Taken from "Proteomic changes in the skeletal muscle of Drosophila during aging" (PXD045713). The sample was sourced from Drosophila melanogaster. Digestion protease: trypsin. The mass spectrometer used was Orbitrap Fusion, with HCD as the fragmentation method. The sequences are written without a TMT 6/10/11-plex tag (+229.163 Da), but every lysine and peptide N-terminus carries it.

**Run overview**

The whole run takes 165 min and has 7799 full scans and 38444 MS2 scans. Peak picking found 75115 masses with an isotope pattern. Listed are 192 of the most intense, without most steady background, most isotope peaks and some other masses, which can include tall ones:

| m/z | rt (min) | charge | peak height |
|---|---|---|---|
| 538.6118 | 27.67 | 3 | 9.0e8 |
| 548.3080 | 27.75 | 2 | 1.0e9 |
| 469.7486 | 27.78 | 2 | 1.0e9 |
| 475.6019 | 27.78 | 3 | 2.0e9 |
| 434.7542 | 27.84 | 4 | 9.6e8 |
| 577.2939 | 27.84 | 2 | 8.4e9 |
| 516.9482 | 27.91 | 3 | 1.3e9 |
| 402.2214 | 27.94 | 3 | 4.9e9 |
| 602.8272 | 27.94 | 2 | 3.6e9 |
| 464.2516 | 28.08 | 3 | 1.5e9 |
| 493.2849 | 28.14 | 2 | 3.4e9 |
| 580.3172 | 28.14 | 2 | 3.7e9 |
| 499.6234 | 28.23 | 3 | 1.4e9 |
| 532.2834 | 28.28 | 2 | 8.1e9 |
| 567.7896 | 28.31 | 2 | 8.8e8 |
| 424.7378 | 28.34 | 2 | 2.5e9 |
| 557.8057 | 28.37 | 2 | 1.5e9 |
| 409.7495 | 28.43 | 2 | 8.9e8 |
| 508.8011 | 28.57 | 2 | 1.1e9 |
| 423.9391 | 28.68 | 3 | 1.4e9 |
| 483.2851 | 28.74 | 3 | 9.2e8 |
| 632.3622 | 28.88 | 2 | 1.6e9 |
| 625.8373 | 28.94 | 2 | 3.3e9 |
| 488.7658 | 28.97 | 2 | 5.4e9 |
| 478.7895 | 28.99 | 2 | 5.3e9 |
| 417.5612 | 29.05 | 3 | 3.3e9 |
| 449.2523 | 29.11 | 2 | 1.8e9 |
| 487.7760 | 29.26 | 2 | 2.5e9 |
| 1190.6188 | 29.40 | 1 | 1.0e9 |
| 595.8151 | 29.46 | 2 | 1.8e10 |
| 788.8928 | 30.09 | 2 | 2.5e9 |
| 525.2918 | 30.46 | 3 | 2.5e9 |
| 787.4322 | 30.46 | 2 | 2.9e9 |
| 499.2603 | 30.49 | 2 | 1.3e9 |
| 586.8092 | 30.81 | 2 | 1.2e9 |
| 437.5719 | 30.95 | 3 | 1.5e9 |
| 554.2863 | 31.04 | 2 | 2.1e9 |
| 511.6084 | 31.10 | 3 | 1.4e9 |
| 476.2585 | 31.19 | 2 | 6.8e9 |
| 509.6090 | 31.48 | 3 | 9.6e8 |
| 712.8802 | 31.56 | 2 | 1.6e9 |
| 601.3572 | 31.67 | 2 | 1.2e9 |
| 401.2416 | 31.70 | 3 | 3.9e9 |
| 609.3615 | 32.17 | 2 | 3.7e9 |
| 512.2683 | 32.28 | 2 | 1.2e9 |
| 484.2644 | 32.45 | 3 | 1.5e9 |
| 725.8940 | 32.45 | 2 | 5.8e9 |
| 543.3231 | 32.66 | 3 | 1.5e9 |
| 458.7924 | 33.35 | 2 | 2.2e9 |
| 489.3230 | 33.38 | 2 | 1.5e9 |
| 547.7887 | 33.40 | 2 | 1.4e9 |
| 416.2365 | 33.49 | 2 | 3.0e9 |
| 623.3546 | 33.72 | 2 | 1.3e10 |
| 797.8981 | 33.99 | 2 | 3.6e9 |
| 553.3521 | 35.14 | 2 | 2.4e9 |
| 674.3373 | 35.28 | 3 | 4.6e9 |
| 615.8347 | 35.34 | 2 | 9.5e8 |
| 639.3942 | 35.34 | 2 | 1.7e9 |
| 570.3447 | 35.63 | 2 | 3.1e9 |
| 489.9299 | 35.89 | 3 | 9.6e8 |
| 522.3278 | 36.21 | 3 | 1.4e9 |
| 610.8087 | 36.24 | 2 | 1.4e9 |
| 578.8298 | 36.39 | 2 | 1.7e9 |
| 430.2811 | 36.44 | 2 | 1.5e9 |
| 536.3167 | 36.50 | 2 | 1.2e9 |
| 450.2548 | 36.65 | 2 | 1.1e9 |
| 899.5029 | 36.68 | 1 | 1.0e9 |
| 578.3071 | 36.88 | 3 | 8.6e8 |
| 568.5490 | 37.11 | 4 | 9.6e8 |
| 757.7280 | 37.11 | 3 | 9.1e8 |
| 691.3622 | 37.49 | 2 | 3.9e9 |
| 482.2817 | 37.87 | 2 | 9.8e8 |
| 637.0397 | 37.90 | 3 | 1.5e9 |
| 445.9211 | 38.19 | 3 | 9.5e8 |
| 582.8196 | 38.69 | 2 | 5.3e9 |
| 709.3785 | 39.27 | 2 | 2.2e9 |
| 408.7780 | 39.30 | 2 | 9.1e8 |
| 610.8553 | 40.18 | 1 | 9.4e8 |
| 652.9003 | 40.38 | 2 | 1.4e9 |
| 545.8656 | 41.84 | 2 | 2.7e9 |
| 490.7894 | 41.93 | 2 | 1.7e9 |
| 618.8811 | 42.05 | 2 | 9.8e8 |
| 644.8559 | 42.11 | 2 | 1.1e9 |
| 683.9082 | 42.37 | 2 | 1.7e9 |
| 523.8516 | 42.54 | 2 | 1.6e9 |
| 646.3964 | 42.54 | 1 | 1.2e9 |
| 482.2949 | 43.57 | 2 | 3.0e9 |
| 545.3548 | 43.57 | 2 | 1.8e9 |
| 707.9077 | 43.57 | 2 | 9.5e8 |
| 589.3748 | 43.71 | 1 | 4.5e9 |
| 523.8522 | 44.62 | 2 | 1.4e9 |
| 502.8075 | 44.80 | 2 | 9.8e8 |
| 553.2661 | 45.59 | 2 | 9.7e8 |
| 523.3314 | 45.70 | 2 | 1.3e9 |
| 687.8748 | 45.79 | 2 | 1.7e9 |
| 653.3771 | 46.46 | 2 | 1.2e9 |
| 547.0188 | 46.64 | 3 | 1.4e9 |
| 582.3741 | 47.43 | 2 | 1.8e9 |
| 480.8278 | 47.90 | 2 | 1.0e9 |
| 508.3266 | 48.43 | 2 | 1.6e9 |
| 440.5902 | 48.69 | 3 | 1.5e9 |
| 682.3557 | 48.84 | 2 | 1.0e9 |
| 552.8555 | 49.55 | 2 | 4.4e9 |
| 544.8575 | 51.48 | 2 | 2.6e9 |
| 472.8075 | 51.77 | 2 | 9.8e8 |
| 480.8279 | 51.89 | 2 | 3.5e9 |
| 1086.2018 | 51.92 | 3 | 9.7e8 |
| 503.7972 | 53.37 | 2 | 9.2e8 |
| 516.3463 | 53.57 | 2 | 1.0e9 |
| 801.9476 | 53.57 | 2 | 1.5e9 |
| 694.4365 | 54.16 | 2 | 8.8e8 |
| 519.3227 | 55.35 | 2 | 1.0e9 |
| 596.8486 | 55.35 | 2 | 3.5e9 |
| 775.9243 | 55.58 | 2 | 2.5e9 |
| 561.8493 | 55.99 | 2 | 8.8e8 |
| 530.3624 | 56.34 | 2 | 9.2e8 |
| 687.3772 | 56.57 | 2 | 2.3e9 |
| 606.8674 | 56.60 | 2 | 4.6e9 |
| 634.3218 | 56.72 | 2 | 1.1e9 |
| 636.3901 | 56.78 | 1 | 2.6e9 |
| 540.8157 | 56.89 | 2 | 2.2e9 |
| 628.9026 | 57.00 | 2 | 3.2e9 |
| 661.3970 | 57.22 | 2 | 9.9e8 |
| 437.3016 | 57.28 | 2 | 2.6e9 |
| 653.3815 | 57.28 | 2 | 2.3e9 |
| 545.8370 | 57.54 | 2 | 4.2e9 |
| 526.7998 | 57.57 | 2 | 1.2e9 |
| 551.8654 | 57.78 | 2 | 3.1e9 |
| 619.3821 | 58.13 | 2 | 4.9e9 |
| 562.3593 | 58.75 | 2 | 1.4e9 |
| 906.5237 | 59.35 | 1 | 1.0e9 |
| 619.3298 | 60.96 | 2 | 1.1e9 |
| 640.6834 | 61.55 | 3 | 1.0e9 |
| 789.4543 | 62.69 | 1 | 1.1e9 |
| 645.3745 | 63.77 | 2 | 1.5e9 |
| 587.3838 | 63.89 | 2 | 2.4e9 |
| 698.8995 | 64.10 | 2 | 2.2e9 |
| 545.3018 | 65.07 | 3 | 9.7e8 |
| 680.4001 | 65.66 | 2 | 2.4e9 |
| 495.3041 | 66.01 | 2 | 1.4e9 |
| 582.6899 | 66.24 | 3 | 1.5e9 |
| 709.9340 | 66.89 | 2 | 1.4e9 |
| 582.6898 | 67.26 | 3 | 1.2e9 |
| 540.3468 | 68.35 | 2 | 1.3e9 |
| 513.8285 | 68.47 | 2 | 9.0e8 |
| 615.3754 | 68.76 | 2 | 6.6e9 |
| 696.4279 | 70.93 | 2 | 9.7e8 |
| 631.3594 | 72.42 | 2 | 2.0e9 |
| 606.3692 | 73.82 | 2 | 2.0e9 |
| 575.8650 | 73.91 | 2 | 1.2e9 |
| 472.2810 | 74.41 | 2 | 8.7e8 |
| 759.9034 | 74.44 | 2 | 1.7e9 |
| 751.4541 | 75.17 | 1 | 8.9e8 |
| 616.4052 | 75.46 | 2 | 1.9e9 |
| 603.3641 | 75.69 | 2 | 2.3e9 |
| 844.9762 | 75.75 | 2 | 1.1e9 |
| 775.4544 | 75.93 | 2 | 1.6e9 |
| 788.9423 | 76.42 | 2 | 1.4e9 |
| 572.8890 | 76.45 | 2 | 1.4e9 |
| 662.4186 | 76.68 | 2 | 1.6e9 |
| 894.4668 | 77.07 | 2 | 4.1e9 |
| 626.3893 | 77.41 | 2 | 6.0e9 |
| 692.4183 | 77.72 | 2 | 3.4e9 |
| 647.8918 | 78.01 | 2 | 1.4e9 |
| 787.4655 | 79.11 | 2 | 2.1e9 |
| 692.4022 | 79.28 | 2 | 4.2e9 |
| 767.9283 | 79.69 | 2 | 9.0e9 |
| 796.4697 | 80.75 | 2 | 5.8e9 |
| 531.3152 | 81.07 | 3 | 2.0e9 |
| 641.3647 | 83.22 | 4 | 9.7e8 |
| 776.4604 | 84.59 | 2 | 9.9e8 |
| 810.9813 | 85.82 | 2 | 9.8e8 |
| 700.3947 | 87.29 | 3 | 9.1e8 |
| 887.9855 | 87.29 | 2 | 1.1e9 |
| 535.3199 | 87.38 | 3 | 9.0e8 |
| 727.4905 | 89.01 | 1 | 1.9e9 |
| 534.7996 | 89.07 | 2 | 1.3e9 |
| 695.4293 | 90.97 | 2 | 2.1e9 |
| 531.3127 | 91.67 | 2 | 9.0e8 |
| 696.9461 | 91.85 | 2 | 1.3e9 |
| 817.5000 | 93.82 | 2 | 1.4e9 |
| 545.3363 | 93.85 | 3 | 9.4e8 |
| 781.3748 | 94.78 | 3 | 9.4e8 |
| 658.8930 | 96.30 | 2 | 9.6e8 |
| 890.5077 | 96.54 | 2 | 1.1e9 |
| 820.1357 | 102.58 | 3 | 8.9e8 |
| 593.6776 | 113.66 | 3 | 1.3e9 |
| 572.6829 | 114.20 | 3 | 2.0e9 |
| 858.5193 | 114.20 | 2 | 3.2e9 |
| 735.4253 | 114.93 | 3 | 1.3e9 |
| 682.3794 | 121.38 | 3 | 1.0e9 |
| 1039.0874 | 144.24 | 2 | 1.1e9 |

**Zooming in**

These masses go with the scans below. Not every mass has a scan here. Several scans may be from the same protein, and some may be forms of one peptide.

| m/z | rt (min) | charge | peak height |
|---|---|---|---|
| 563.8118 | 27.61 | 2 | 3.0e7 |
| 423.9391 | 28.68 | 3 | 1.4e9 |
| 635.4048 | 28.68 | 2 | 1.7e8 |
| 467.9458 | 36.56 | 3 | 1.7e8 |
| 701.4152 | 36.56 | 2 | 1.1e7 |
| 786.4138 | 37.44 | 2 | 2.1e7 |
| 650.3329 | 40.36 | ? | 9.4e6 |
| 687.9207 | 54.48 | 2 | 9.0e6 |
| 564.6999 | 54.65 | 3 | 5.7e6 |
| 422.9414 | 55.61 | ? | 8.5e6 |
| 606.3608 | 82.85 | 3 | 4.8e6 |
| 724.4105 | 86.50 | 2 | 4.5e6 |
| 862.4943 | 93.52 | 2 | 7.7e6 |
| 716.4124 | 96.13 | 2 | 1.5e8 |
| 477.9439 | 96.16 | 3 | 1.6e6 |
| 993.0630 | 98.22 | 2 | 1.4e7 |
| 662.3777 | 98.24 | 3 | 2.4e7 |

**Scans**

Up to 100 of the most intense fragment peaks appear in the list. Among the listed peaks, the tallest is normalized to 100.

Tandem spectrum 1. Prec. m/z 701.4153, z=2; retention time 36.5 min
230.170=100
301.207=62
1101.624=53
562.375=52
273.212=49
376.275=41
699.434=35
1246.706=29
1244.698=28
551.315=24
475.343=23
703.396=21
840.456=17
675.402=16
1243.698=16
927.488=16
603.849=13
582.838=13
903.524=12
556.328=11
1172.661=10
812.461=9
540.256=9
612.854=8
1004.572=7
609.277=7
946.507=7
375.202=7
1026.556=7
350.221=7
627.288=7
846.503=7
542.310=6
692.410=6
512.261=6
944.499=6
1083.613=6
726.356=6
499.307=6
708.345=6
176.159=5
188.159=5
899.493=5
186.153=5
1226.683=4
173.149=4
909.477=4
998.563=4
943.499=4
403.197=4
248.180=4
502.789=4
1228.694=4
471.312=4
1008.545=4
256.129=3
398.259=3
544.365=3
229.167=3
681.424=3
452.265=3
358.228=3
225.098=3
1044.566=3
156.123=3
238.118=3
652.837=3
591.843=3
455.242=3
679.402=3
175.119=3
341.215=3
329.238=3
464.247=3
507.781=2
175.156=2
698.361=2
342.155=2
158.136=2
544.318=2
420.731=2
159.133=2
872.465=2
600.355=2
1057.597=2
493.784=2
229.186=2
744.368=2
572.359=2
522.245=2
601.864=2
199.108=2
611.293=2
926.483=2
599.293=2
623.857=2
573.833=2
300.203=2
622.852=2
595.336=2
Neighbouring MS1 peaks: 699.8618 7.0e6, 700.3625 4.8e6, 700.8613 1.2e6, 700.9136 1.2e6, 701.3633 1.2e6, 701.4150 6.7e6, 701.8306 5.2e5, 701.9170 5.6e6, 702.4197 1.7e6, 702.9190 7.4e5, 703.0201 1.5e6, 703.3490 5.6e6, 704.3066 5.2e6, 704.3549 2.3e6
What each peak is: {"y1 +K": 376.275, "y2 +V": 475.343, "y3 +S": 562.375, "y4 +H": 699.434, "y4++": 350.221, "y5 +F": 846.503, "y6 +G": 903.524, "y6++": 452.265, "y7 +T": 1004.572, "y7++": 502.789, "y8 +P": 1101.624, "y8++": 551.315, "b1 +A": 301.207, "b2 +P": 398.259, "b3 +T": 499.307, "b4 +G": 556.328, "b5 +F": 703.396, "b6 +H": 840.456, "b6++": 420.731, "b7 +S": 927.488, "b7++": 464.247, "b8 +V": 1026.556, "y3-H2O": 544.365, "y4-H2O": 681.424, "y4-H2O++": 341.215, "y7-H2O++": 493.784, "y8-H2O": 1083.613, "y8-H2O++": 542.310, "b7-H2O": 909.477, "b7-H2O++": 455.242, "b8-H2O": 1008.545, "a1": 273.212, "a3": 471.312, "a5": 675.402, "a6": 812.461, "a7": 899.493, "a8": 998.563, "parent-H2O++": 692.410, "int. PT": 199.108, "int. HS": 225.098, "int. PTG-H2O": 238.118, "int. PTG": 256.129, "int. GFH": 342.155, "int. PTGF": 403.197, "int. PTGFH": 540.256, "int. PTGFHS": 627.288, "tag ion": 230.170}
Best match: APTGFHSVK - very high

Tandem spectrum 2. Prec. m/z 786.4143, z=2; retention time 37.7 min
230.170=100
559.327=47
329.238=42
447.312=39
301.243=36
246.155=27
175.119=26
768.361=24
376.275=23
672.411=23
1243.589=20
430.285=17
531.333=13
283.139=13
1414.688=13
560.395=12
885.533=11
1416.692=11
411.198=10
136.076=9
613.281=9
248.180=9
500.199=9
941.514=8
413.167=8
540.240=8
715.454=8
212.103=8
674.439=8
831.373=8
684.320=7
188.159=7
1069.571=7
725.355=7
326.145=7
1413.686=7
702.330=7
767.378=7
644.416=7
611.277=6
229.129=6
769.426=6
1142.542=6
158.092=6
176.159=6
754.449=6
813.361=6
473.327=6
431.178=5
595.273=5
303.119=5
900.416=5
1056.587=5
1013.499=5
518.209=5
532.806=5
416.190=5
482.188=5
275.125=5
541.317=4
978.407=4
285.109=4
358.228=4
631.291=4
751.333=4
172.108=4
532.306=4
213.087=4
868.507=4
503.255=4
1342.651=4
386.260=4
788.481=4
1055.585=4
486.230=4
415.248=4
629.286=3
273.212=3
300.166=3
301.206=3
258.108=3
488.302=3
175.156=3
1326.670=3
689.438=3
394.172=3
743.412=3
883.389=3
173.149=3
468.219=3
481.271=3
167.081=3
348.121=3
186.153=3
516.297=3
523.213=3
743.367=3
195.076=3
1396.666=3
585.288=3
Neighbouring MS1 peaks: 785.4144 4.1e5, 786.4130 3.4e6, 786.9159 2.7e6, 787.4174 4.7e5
What each peak is: {"y1 +R": 175.119, "y2 +A": 246.155, "y4 +QE": 503.255, "y8": 900.416, "y9 +I": 1013.499, "y10 +E": 1142.542, "y11 +T": 1243.589, "b1 +V": 329.238, "b2 +T": 430.285, "b3 +E": 559.327, "b4 +I": 672.411, "b7 +DPG": 941.514, "b8 +Q": 1069.571, "b10 +QE": 1326.670, "y1-NH3": 158.092, "y2-NH3": 229.129, "y4-NH3": 486.230, "y7-H2O": 767.378, "y7-NH3": 768.361, "y8-NH3": 883.389, "b3-H2O": 541.317, "b5-H2O": 769.426, "a1": 301.243, "a3": 531.333, "a4": 644.416, "int. PGQ": 283.139, "int. PGQQ": 411.198, "int. PGQQE": 540.240, "int. PGQQEA": 611.277, "tag ion": 230.170}
Best match: VTEIDPGQQEAR - very high

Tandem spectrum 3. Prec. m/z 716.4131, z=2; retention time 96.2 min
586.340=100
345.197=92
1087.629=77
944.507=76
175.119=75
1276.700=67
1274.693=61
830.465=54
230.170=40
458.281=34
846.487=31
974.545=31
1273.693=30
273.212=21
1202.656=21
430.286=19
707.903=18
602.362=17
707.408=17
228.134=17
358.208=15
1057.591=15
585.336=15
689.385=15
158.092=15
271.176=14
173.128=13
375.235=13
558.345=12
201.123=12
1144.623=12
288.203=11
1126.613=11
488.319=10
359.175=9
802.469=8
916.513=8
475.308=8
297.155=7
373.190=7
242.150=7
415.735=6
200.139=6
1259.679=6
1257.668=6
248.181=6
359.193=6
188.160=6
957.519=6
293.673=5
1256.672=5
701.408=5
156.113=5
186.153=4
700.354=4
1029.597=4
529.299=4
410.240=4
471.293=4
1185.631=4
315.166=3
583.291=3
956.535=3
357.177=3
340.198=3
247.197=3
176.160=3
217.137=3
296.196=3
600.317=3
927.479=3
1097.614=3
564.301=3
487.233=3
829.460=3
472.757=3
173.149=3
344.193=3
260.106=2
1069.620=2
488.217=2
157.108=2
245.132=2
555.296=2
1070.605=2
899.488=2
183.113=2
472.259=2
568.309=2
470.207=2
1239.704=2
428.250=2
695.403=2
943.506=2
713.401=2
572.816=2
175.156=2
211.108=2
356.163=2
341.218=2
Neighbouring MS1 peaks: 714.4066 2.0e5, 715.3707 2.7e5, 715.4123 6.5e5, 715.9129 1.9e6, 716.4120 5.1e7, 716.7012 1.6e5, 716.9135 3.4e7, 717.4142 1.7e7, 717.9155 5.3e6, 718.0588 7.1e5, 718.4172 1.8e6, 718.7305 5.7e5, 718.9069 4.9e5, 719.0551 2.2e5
What each peak is: {"y1 +R": 175.119, "y2 +L": 288.203, "y3 +S": 375.235, "y4 +I": 488.319, "y5 +N": 602.362, "y7 +MI": 846.487, "y8 +Q": 974.545, "y9 +L": 1087.629, "b1 +D": 345.197, "b2 +L": 458.281, "b3 +Q": 586.340, "b5 +MI": 830.465, "b6 +N": 944.507, "b7 +I": 1057.591, "b8 +S": 1144.623, "y1-H2O": 157.108, "y1-NH3": 158.092, "y2-NH3": 271.176, "y3-NH3": 358.208, "y4-NH3": 471.293, "y5-NH3": 585.336, "y7-NH3": 829.460, "y8-H2O": 956.535, "y8-NH3": 957.519, "y9-H2O": 1069.620, "y9-NH3": 1070.605, "b4-NH3": 700.354, "b6-NH3": 927.479, "b8-H2O": 1126.613, "b9-H2O": 1239.704, "a2": 430.286, "a3": 558.345, "a5": 802.469, "a6": 916.513, "a7": 1029.597, "parent-H2O++": 707.408, "parent-NH3++": 707.903, "int. IS-CO": 173.128, "int. IS-H2O": 183.113, "int. IN-CO": 200.139, "int. IS": 201.123, "int. MI-CO": 217.137, "int. IN": 228.134, "int. LQ": 242.150, "int. MI": 245.132, "int. QM": 260.106, "int. NIS-H2O": 297.155, "int. NIS": 315.166, "int. INI": 341.218, "int. MIN": 359.175, "int. LQM": 373.190, "int. INIS": 428.250, "int. MINI": 472.259, "int. QMIN": 487.233, "tag ion": 230.170}
Best match: DLQMINISLR - very high

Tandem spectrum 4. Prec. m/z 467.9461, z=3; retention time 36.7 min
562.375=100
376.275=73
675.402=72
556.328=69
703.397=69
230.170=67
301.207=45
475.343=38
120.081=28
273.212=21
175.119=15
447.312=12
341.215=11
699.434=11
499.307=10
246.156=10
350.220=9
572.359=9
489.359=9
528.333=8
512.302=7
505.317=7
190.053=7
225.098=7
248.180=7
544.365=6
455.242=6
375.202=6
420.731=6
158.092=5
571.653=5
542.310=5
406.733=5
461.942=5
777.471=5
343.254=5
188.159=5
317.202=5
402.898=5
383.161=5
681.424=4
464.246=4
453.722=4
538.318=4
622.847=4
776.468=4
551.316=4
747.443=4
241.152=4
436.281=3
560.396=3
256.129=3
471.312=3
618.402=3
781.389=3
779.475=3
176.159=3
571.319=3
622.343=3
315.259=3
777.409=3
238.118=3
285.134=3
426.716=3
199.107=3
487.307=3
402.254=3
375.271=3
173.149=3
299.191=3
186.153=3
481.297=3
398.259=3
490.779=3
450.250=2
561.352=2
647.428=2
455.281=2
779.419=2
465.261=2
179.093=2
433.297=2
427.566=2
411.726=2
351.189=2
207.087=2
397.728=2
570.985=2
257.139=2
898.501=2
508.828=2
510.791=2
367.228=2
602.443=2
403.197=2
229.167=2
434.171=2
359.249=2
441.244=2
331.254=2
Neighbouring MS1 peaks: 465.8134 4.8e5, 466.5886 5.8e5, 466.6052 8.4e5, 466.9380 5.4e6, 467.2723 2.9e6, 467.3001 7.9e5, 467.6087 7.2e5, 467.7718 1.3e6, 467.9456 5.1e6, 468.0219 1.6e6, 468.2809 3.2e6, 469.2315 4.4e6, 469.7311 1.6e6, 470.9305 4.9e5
The same neutral mass as scan 1, in a different charge state and at about the same time. The peaks in common include that scan's b6++, b7++, y1, y2, y3, y4, y4++ and y8++.
What each peak is: {"y1 +K": 376.275, "y2 +V": 475.343, "y3 +S": 562.375, "y4 +H": 699.434, "y4++": 350.220, "y8++": 551.316, "b1 +A": 301.207, "b2 +P": 398.259, "b3 +T": 499.307, "b4 +G": 556.328, "b5 +F": 703.397, "b6++ +H": 420.731, "b7++ +S": 464.246, "y1-NH3": 359.249, "y3-H2O": 544.365, "y4-H2O": 681.424, "y4-H2O++": 341.215, "y8-H2O++": 542.310, "b3-H2O": 481.297, "b4-H2O": 538.318, "b6-H2O++": 411.726, "b7-H2O++": 455.242, "a1": 273.212, "a3": 471.312, "a4": 528.333, "a5": 675.402, "parent-H2O+++": 461.942, "int. PT": 199.107, "int. HS-H2O": 207.087, "int. HS": 225.098, "int. PTG-H2O": 238.118, "int. PTG": 256.129, "int. FH-CO": 257.139, "int. FH": 285.134, "int. PTGF": 403.197, "immonium F": 120.081, "tag ion": 230.170}
Best match: APTGFHSVK - very high

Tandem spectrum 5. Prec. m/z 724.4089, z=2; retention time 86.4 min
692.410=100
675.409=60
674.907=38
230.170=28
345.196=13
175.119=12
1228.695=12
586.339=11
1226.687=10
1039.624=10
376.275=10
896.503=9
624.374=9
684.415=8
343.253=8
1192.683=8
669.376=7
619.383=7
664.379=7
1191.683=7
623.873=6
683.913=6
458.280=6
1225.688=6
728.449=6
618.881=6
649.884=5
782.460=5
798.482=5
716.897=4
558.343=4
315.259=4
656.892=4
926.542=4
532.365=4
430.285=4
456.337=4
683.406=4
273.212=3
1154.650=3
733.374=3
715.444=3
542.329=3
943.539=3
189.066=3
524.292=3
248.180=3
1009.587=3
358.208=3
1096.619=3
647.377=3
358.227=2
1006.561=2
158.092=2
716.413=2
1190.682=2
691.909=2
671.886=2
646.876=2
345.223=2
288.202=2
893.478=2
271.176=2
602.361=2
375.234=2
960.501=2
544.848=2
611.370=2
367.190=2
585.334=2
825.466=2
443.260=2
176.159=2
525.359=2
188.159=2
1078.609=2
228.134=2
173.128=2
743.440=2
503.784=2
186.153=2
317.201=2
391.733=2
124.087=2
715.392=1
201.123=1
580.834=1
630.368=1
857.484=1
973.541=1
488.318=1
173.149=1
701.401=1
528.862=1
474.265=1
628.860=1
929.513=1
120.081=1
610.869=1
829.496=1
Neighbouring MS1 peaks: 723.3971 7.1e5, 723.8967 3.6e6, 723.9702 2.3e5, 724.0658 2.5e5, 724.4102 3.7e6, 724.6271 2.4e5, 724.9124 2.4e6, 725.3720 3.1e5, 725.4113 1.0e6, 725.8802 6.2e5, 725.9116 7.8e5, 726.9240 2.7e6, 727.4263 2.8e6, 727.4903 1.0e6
Against scan 3, the neutral mass is about 15.99 Da heavier. The peaks in common include that scan's b1, b2, b3, y1, y2, y3, y4 and y5. Shifted by that mass: scan 3's b6 to 960.501.
What each peak is: {"y1 +R": 175.119, "y2 +L": 288.202, "y3 +S": 375.234, "y4 +I": 488.318, "y5 +N": 602.361, "y6 +I": 715.444, "y6++": 358.227, "b1 +D": 345.196, "b2 +L": 458.280, "b3 +Q": 586.339, "b4 +M(+15.99)": 733.374, "b6 +IN": 960.501, "y1-NH3": 158.092, "y2-NH3": 271.176, "y3-NH3": 358.208, "y5-NH3": 585.334, "y7-CH4SO": 798.482, "y8-CH4SO": 926.542, "y9-CH4SO": 1039.624, "b4-CH4SO": 669.376, "b5-CH4SO": 782.460, "b6-CH4SO": 896.503, "b7-CH4SO": 1009.587, "b8-CH4SO": 1096.619, "a1": 317.201, "a2": 430.285, "a3": 558.343, "parent-CH4SO++": 692.410, "tag ion": 230.170}
Best match: DLQM(+15.99)INISLR - high

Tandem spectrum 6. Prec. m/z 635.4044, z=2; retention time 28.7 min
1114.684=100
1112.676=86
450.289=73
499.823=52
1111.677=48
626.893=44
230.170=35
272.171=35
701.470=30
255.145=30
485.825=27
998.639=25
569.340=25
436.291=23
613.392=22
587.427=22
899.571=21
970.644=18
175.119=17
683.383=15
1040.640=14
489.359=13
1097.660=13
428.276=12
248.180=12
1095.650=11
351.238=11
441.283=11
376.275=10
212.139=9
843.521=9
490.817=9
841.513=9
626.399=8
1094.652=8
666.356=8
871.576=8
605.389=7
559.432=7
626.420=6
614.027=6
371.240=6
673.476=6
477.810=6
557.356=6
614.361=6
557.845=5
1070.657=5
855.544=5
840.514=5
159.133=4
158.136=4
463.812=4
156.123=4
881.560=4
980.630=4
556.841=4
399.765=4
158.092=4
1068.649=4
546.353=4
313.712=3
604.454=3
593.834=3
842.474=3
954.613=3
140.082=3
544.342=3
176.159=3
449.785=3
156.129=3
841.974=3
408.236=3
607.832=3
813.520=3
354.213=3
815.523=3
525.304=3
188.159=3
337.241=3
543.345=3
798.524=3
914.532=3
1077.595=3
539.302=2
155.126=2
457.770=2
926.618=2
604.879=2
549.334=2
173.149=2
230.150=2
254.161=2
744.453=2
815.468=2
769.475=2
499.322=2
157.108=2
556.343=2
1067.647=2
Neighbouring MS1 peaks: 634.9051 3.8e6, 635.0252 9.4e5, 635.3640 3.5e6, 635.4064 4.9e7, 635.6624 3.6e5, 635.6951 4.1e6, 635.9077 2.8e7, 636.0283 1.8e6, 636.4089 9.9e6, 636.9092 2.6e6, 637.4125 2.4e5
What each peak is: {"y1 +R": 175.119, "y2 +P": 272.171, "y3 +V": 371.240, "y5 +PT": 569.340, "y6 +N": 683.383, "b1 +K": 587.427, "b2 +N": 701.470, "b3 +P": 798.524, "b4 +T": 899.571, "b4++": 450.289, "b5 +V": 998.639, "b5++": 499.823, "y1-H2O": 157.108, "y1-NH3": 158.092, "y2-H2O": 254.161, "y2-NH3": 255.145, "y3-NH3": 354.213, "y6-NH3": 666.356, "b4-H2O": 881.560, "b4-H2O++": 441.283, "b5-H2O": 980.630, "b5-H2O++": 490.817, "a1": 559.432, "a2": 673.476, "a4": 871.576, "a5": 970.644, "parent-H2O++": 626.399, "parent-NH3++": 626.893, "tag ion": 230.170}
Best match: KNPTVPR - very high

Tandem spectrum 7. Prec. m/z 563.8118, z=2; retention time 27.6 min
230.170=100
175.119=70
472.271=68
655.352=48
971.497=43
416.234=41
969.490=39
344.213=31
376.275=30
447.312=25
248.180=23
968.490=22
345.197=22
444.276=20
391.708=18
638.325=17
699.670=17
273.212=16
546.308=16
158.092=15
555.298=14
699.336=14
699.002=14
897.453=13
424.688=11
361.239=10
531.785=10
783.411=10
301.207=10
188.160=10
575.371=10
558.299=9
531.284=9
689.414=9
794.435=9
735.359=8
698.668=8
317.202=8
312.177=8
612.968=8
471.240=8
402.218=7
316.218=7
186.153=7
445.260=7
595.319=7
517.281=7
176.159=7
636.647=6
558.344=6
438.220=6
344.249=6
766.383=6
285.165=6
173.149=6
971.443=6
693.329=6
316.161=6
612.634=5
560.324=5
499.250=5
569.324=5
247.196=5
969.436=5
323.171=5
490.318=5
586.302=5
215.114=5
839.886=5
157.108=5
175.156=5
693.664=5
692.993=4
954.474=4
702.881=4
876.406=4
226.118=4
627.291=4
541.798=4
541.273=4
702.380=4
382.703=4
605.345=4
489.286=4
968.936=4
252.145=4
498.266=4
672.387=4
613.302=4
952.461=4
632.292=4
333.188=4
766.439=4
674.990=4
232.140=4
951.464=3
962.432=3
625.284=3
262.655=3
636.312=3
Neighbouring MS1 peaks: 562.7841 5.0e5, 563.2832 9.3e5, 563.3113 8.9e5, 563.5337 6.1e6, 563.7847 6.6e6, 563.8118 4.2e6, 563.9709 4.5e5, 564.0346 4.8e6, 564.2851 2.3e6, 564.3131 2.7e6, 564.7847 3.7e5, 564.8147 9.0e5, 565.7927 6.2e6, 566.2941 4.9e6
What each peak is: {"y1 +R": 175.119, "y2 +G": 232.140, "y3 +T": 333.188, "y5 +PQ": 558.299, "y6 +P": 655.352, "y7 +Q": 783.411, "b1 +N": 344.213, "b2 +Q": 472.271, "b3 +P": 569.324, "b5 +PQ": 794.435, "y1-H2O": 157.108, "y1-NH3": 158.092, "y2-NH3": 215.114, "y3-NH3": 316.161, "y5-NH3": 541.273, "y6-NH3": 638.325, "y7-NH3": 766.383, "a1": 316.218, "a2": 444.276, "a5": 766.439, "parent-NH3++": 555.298, "int. QPP": 323.171, "tag ion": 230.170}
Best match: NQPPQTGR - moderate

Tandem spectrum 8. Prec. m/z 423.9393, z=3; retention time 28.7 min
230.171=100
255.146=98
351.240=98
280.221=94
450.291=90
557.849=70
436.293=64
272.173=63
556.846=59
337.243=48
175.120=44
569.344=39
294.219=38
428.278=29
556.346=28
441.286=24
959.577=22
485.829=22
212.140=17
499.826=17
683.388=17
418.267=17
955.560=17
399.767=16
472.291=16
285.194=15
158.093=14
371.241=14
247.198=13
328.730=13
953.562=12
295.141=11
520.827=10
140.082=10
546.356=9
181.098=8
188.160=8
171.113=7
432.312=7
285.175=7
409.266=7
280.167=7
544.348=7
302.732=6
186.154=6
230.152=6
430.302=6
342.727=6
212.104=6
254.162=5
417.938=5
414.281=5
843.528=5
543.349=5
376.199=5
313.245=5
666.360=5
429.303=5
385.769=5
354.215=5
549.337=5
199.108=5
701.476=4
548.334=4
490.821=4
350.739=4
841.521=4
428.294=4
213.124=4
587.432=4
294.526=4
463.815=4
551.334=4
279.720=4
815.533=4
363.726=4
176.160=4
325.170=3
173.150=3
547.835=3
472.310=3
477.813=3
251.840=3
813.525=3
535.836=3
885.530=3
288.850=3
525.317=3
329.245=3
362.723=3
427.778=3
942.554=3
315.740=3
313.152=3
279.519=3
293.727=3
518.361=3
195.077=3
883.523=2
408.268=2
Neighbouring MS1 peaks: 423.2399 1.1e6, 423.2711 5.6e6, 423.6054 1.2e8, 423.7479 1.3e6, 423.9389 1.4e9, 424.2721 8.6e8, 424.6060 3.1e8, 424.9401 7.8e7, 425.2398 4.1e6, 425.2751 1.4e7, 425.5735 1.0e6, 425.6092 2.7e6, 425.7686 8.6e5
The same neutral mass as scan 6, at another charge and at about the same time. Shared peaks include that scan's b2, b4++, b5++, y1, y2, y3, y5 and y6.
What each peak is: {"y1 +R": 175.120, "y2 +P": 272.173, "y3 +V": 371.241, "y4 +T": 472.291, "y5 +P": 569.344, "y5++": 285.175, "y6 +N": 683.388, "b1 +K": 587.432, "b1++": 294.219, "b2 +N": 701.476, "b2++": 351.240, "b3++ +P": 399.767, "b4++ +T": 450.291, "b5++ +V": 499.826, "y1-NH3": 158.093, "y2-H2O": 254.162, "y2-NH3": 255.146, "y3-NH3": 354.215, "y5-H2O": 551.334, "y6-NH3": 666.360, "b2-NH3++": 342.727, "b4-H2O++": 441.286, "b5-H2O++": 490.821, "parent-H2O+++": 417.938, "parent-NH3+++": 418.267, "int. PT-CO": 171.113, "int. PT-H2O": 181.098, "int. PT": 199.108, "int. NP": 212.104, "int. NPT-H2O": 295.141, "int. NPT": 313.152, "tag ion": 230.171}
Best match: KNPTVPR - very high

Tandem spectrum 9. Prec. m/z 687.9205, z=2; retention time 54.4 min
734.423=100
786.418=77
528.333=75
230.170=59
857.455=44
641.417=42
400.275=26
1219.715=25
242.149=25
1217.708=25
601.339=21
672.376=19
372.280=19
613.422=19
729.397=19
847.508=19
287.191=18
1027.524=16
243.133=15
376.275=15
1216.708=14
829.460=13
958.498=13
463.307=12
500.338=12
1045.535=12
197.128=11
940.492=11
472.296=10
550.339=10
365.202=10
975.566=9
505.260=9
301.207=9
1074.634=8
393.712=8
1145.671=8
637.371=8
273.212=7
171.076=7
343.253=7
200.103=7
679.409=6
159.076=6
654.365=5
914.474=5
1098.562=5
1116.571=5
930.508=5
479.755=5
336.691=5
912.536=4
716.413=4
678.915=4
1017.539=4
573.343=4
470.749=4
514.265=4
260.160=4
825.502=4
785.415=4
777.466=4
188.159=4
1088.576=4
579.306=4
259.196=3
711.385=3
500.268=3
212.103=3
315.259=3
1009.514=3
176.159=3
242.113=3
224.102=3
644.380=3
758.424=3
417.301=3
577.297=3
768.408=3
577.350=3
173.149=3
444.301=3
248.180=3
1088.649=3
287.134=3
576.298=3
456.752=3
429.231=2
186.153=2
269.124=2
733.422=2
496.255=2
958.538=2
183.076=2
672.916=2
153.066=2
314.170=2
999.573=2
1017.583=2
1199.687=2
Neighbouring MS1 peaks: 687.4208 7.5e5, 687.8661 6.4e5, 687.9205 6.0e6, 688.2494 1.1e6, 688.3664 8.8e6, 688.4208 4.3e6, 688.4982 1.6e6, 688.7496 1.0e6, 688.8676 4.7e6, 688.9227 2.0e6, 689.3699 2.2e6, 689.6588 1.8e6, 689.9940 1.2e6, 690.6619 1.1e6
What each peak is: {"y1 +K": 376.275, "y2 +S": 463.307, "y3 +N": 577.350, "y5 +SL": 777.466, "y8 +PSI": 1074.634, "b1 +A": 301.207, "b7": 912.536, "b8 +S": 999.573, "a1": 273.212, "parent-H2O++": 678.915, "parent-NH3++": 679.409, "tag ion": 230.170}
Best match: APSISLNSK - moderate

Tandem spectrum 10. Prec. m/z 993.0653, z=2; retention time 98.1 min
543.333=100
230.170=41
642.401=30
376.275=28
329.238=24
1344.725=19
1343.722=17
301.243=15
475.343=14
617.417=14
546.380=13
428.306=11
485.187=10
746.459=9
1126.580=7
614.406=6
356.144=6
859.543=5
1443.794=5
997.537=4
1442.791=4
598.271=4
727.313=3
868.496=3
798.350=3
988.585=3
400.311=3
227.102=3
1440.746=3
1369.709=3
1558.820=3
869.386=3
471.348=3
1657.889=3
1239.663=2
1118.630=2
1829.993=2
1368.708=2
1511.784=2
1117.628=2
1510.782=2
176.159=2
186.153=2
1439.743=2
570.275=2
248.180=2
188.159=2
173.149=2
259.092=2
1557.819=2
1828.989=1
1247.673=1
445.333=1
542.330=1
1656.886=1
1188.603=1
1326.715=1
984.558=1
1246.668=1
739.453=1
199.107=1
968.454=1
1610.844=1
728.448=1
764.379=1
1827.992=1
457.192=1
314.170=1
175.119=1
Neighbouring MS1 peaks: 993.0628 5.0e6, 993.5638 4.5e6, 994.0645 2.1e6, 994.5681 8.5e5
What each peak is: {"y1 +K": 376.275, "y2 +V": 475.343, "y3 +A": 546.380, "y4 +A": 617.417, "y5 +E": 746.459, "y6 +I": 859.543, "y7 +E": 988.585, "y8 +E": 1117.628, "y9 +E": 1246.668, "y10 +P": 1343.722, "y11 +V": 1442.791, "y12 +D": 1557.819, "y13 +V": 1656.886, "b1 +V": 329.238, "b2 +V": 428.306, "b3 +D": 543.333, "b4 +V": 642.401, "b5 +P": 739.453, "b6 +E": 868.496, "b7 +E": 997.537, "b8 +E": 1126.580, "b9 +I": 1239.663, "b10 +E": 1368.708, "b11 +A": 1439.743, "b12 +A": 1510.782, "y5-H2O": 728.448, "a1": 301.243, "a2": 400.311, "a4": 614.406, "int. PE-CO": 199.107, "int. PE": 227.102, "int. EE": 259.092, "int. VDV": 314.170, "int. PEE": 356.144, "int. PEEE": 485.187, "int. PEEEI": 598.271, "int. PEEEIE": 727.313, "tag ion": 230.170, "y8 M+1": 1118.630, "y9 M+1": 1247.673, "y10 M+1": 1344.725, "b10 M+1": 1369.709, "b11 M+1": 1440.746, "y11 M+1": 1443.794, "b12 M+1": 1511.784, "y12 M+1": 1558.820, "y13 M+1": 1657.889}
Best match: VVDVPEEEIEAAVK - very high

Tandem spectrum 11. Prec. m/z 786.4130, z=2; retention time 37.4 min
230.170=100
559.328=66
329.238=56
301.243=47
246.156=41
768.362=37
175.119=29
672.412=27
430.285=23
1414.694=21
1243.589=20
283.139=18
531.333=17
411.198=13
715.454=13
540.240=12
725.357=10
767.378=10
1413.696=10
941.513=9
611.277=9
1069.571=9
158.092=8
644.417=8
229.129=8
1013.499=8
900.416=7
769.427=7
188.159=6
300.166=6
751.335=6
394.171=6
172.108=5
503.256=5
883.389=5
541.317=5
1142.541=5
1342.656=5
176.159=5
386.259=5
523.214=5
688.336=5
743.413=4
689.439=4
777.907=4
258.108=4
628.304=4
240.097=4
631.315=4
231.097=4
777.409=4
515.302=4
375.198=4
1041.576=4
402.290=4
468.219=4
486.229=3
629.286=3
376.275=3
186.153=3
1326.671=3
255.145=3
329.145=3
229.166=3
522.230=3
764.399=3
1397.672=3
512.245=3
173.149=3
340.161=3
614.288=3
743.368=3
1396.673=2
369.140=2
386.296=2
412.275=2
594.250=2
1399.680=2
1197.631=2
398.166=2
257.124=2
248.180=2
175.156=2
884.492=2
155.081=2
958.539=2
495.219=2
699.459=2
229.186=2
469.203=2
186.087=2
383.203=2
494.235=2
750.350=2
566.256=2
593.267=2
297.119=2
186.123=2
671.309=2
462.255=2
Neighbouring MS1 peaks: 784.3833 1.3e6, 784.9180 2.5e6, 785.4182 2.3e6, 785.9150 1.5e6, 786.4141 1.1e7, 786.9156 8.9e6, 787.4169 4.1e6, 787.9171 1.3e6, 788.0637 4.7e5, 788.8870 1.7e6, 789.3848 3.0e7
The same precursor as scan 2 and at about the same time. The peaks in common include scan 2's b10, y1, y2, y4, y8, y9, y10 and y11.
What each peak is: {"y1 +R": 175.119, "y2 +A": 246.156, "y3 +E": 375.198, "y4 +Q": 503.256, "y5 +Q": 631.315, "y6 +G": 688.336, "y8 +DP": 900.416, "y9 +I": 1013.499, "y10 +E": 1142.541, "y11 +T": 1243.589, "b1 +V": 329.238, "b2 +T": 430.285, "b3 +E": 559.328, "b4 +I": 672.412, "b6 +DP": 884.492, "b7 +G": 941.513, "b8 +Q": 1069.571, "b9 +Q": 1197.631, "b10 +E": 1326.671, "y1-NH3": 158.092, "y2-NH3": 229.129, "y4-NH3": 486.229, "y5-NH3": 614.288, "y6-NH3": 671.309, "y7-H2O": 767.378, "y7-NH3": 768.362, "y8-NH3": 883.389, "b2-H2O": 412.275, "b3-H2O": 541.317, "b5-H2O": 769.427, "a1": 301.243, "a2": 402.290, "a3": 531.333, "a4": 644.417, "a8": 1041.576, "parent-H2O++": 777.409, "parent-NH3++": 777.907, "int. PG": 155.081, "int. GQ": 186.087, "int. TE": 231.097, "int. QE-H2O": 240.097, "int. QQ": 257.124, "int. QE": 258.108, "int. PGQ": 283.139, "int. QEA": 329.145, "int. DPGQ": 398.166, "int. PGQQ": 411.198, "int. PGQQE": 540.240, "int. PGQQEA": 611.277, "tag ion": 230.170}
Best match: VTEIDPGQQEAR - very high

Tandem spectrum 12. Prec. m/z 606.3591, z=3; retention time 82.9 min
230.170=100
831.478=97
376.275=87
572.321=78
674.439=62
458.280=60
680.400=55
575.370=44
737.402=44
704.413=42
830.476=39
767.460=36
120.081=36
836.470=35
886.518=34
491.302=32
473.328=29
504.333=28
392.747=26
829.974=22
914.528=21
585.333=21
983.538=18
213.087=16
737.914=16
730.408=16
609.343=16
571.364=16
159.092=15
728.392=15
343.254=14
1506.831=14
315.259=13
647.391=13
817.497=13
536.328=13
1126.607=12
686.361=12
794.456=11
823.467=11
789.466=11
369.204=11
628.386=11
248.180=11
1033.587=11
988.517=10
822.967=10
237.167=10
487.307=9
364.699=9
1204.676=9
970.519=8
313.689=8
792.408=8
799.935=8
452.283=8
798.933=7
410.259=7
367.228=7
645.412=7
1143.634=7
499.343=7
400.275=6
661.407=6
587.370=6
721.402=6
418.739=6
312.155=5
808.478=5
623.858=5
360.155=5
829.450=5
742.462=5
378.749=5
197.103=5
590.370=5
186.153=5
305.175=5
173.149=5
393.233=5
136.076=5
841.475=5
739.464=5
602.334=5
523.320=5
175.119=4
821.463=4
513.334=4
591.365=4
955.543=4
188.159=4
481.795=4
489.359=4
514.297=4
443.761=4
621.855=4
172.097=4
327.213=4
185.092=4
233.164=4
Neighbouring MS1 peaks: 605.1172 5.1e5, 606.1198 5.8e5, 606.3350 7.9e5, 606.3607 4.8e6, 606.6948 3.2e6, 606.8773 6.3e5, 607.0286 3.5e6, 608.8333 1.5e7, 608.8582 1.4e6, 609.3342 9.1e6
What each peak is: {"y1 +K": 376.275, "y2 +Q": 504.333, "y3 +A": 575.370, "y4 +V": 674.439, "y5 +D": 789.466, "y6 +P": 886.518, "y6++": 443.761, "y7 +F": 1033.587, "y9++ +GR": 623.858, "y10++ +I": 680.400, "y11++ +D": 737.914, "b1 +I": 343.254, "b2 +D": 458.280, "b3 +I": 571.364, "b4 +G": 628.386, "b5++ +R": 392.747, "b8 +FPD": 1143.634, "b8++": 572.321, "b9++ +V": 621.855, "b11++ +AQ": 721.402, "y2-NH3": 487.307, "b5-NH3": 767.460, "b6-NH3": 914.528, "b8-NH3": 1126.607, "a1": 315.259, "int. PD-CO": 185.092, "int. PD": 213.087, "int. PDV": 312.155, "int. IGR": 327.213, "int. FPD": 360.155, "immonium F": 120.081, "tag ion": 230.170}
Best match: IDIGRFPDVAQK - very high

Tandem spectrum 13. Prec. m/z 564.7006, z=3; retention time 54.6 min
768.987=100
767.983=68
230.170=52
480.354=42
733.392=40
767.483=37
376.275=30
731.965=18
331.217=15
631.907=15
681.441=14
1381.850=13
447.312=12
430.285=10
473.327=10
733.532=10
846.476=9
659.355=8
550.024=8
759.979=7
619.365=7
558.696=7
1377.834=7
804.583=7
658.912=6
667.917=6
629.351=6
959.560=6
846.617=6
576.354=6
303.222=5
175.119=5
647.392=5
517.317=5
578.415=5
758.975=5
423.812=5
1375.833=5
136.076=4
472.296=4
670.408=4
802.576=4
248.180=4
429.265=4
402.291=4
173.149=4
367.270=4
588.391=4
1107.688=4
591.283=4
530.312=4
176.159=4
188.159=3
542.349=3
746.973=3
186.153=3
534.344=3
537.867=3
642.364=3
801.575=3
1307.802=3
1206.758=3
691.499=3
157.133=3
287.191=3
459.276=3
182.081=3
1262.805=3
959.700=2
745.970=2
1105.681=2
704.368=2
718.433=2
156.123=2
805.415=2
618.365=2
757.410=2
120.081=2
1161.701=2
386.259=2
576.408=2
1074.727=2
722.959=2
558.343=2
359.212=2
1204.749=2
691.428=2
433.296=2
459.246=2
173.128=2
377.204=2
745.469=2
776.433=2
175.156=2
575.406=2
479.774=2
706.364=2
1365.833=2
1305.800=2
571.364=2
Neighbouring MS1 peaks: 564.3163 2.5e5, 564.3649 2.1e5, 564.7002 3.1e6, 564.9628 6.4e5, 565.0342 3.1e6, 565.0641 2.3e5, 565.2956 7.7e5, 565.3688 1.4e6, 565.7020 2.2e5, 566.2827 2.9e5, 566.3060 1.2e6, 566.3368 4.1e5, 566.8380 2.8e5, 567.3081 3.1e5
What each peak is: {"y1 +K": 376.275, "y2 +K": 733.532, "y2++": 367.270, "y3 +I": 846.617, "y3++": 423.812, "y4 +I": 959.700, "y4++": 480.354, "y5 +D": 1074.727, "y5++": 537.867, "y6++ +T": 588.391, "y7 +S": 1262.805, "y7++": 631.907, "y8++ +V": 681.441, "b1 +T": 331.217, "b2 +V": 430.285, "b3 +S": 517.317, "b4 +T": 618.365, "b5 +D": 733.392, "b6 +I": 846.476, "b7 +I": 959.560, "b8++ +K": 658.912, "a1": 303.222, "a2": 402.291, "parent-H2O+++": 558.696, "tag ion": 230.170}
Best match: TVSTDIIKK - very high

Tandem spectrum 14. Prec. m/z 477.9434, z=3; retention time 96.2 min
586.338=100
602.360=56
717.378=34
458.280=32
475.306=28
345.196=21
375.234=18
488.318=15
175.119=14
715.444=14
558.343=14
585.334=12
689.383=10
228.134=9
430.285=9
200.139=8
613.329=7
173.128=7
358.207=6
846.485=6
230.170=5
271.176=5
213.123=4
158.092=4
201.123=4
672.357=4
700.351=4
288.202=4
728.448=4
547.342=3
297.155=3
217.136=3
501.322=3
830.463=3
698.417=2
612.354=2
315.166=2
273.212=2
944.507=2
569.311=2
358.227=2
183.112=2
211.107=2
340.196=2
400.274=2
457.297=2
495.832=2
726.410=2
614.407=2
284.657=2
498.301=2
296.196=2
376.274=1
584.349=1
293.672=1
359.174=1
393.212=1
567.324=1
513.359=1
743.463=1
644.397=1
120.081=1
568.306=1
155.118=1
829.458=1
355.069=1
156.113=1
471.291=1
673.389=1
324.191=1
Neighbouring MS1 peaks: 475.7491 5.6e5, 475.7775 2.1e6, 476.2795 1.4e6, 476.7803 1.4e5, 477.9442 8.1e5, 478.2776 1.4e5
Same neutral mass as scan 3, in a different charge state and at about the same time. Recurring here: scan 3's b5, b6, y1, y2, y3, y4, y5 and y7.
What each peak is: {"y1 +R": 175.119, "y2 +L": 288.202, "y3 +S": 375.234, "y4 +I": 488.318, "y5 +N": 602.360, "y6 +I": 715.444, "y6++": 358.227, "y7 +M": 846.485, "b1 +D": 345.196, "b2 +L": 458.280, "b3 +Q": 586.338, "b4 +M": 717.378, "b5 +I": 830.463, "b6 +N": 944.507, "y1-NH3": 158.092, "y2-NH3": 271.176, "y3-NH3": 358.207, "y4-NH3": 471.291, "y5-H2O": 584.349, "y5-NH3": 585.334, "y6-NH3": 698.417, "y7-NH3": 829.458, "b3-NH3": 569.311, "b4-NH3": 700.351, "a2": 430.285, "a3": 558.343, "a4": 689.383, "int. IS-CO": 173.128, "int. IS-H2O": 183.112, "int. IN-CO": 200.139, "int. IS": 201.123, "int. IN": 228.134, "int. NIS-H2O": 297.155, "int. NIS": 315.166, "int. MIN": 359.174, "tag ion": 230.170}
Best match: DLQMINISLR - very high

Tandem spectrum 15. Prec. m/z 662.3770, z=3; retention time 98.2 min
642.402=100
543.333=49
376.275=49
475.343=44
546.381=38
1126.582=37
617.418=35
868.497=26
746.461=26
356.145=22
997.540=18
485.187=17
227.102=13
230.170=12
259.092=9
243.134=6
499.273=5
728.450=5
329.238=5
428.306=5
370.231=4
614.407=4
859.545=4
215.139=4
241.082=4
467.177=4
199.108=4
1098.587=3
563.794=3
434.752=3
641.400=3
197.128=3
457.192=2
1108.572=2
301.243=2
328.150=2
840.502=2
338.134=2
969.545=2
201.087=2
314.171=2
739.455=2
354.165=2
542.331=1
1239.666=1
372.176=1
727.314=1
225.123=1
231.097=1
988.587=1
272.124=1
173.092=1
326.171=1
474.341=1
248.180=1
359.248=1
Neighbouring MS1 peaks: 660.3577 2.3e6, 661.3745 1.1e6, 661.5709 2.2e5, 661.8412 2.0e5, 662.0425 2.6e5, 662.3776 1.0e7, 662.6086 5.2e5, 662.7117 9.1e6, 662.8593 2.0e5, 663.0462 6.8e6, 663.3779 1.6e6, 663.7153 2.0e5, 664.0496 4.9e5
The same neutral mass as scan 10, in a different charge state and at about the same time. Recurring here: scan 10's b9, y1, y2, y3, y4, y5, y6 and y7.
What each peak is: {"y1 +K": 376.275, "y2 +V": 475.343, "y3 +A": 546.381, "y4 +A": 617.418, "y5 +E": 746.461, "y6 +I": 859.545, "y7 +E": 988.587, "b1 +V": 329.238, "b2 +V": 428.306, "b3 +D": 543.333, "b4 +V": 642.402, "b5 +P": 739.455, "b6 +E": 868.497, "b7 +E": 997.540, "b8 +E": 1126.582, "b9 +I": 1239.666, "y1-NH3": 359.248, "y5-H2O": 728.450, "b8-H2O": 1108.572, "a1": 301.243, "a4": 614.407, "a6": 840.502, "a7": 969.545, "a8": 1098.587, "int. EA-CO": 173.092, "int. VP": 197.128, "int. PE-CO": 199.108, "int. EA": 201.087, "int. EI-CO": 215.139, "int. EI-H2O": 225.123, "int. PE": 227.102, "int. EE-CO": 231.097, "int. EE-H2O": 241.082, "int. EI": 243.134, "int. EE": 259.092, "int. EAA": 272.124, "int. VDV": 314.171, "int. VPE": 326.171, "int. PEE-H2O": 338.134, "int. EEI-H2O": 354.165, "int. PEE": 356.145, "int. EEI": 372.176, "int. PEEE": 485.187, "int. PEEEIE": 727.314, "tag ion": 230.170}
Best match: VVDVPEEEIEAAVK - very high

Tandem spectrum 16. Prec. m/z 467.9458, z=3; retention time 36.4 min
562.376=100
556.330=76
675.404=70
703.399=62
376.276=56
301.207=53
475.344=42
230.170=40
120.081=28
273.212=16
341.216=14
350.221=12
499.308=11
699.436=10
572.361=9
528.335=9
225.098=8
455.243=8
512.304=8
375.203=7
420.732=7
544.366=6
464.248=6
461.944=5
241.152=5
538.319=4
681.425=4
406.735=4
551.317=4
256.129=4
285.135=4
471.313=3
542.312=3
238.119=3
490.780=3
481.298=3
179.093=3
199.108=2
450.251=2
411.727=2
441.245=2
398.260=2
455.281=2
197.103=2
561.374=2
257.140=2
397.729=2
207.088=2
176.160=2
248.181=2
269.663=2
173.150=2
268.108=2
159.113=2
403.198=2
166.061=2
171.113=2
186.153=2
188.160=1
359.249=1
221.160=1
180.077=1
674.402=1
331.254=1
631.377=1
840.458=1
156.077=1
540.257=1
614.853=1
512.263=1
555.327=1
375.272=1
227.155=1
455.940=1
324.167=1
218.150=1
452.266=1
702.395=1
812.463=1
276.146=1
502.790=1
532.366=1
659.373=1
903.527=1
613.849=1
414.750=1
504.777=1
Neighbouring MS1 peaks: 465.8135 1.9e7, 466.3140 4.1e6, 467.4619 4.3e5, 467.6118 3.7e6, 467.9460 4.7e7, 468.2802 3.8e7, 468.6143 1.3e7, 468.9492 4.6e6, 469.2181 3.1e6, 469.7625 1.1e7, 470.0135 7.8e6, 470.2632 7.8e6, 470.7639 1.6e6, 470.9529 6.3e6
Same neutral mass as scan 1, at another charge and at about the same time. Recurring here: that scan's y2, y3, y4, y4++, y6, y6++, y7++ and y8++.
What each peak is: {"y1 +K": 376.276, "y2 +V": 475.344, "y3 +S": 562.376, "y4 +H": 699.436, "y4++": 350.221, "y6 +GF": 903.527, "y6++": 452.266, "y7++ +T": 502.790, "y8++ +P": 551.317, "b1 +A": 301.207, "b2 +P": 398.260, "b3 +T": 499.308, "b4 +G": 556.330, "b5 +F": 703.399, "b6 +H": 840.458, "b6++": 420.732, "b7++ +S": 464.248, "y1-NH3": 359.249, "y3-H2O": 544.366, "y4-H2O": 681.425, "y4-H2O++": 341.216, "y5-H2O++": 414.750, "y8-H2O++": 542.312, "b3-H2O": 481.298, "b4-H2O": 538.319, "b6-H2O++": 411.727, "b7-H2O++": 455.243, "b8-H2O++": 504.777, "a1": 273.212, "a3": 471.313, "a4": 528.335, "a5": 675.404, "a6": 812.463, "parent-H2O+++": 461.944, "int. PT-CO": 171.113, "int. HS-CO": 197.103, "int. PT": 199.108, "int. HS-H2O": 207.088, "int. HS": 225.098, "int. PTG-H2O": 238.119, "int. PTG": 256.129, "int. FH-CO": 257.140, "int. FH": 285.135, "int. HSV": 324.167, "int. PTGF": 403.198, "int. PTGFH": 540.257, "immonium F": 120.081, "tag ion": 230.170}
Best match: APTGFHSVK - very high

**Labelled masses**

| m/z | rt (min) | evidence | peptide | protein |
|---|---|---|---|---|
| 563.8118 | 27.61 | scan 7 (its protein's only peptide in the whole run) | NQPPQTGR (uncertain) | Sgt, if the peptide is right (rests on one peptide) |
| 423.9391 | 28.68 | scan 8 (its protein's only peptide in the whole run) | KNPTVPR | RpL34b (rests on one peptide) |
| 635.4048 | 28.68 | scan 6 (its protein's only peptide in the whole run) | KNPTVPR | RpL34b (rests on one peptide) |
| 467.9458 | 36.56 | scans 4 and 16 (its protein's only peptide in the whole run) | APTGFHSVK | Swim (rests on one peptide) |
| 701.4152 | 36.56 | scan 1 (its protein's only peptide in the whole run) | APTGFHSVK | Swim (rests on one peptide) |
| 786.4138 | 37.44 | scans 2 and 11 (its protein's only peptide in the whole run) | VTEIDPGQQEAR | Ttc1 (rests on one peptide) |
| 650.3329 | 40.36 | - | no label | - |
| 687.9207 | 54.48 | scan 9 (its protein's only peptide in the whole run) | APSISLNSK (uncertain) | gig, if the peptide is right (rests on one peptide) |
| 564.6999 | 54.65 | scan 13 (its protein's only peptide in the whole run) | TVSTDIIKK | Desat1 (rests on one peptide) |
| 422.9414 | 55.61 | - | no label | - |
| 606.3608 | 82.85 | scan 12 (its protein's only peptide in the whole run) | IDIGRFPDVAQK | CG11007 (rests on one peptide) |
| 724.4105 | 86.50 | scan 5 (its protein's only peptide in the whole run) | DLQM(+15.99)INISLR | Phb2 (rests on one peptide) |
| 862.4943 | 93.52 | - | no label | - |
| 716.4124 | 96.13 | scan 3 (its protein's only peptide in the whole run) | DLQMINISLR | Phb2 (rests on one peptide) |
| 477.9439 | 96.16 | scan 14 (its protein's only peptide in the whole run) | DLQMINISLR | Phb2 (rests on one peptide) |
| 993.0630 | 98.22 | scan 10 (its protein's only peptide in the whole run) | VVDVPEEEIEAAVK | Lethal (1) G0289, isoform D (A0ACD4DAV1) (rests on one peptide) |
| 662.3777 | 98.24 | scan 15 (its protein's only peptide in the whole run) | VVDVPEEEIEAAVK | Lethal (1) G0289, isoform D (A0ACD4DAV1) (rests on one peptide) |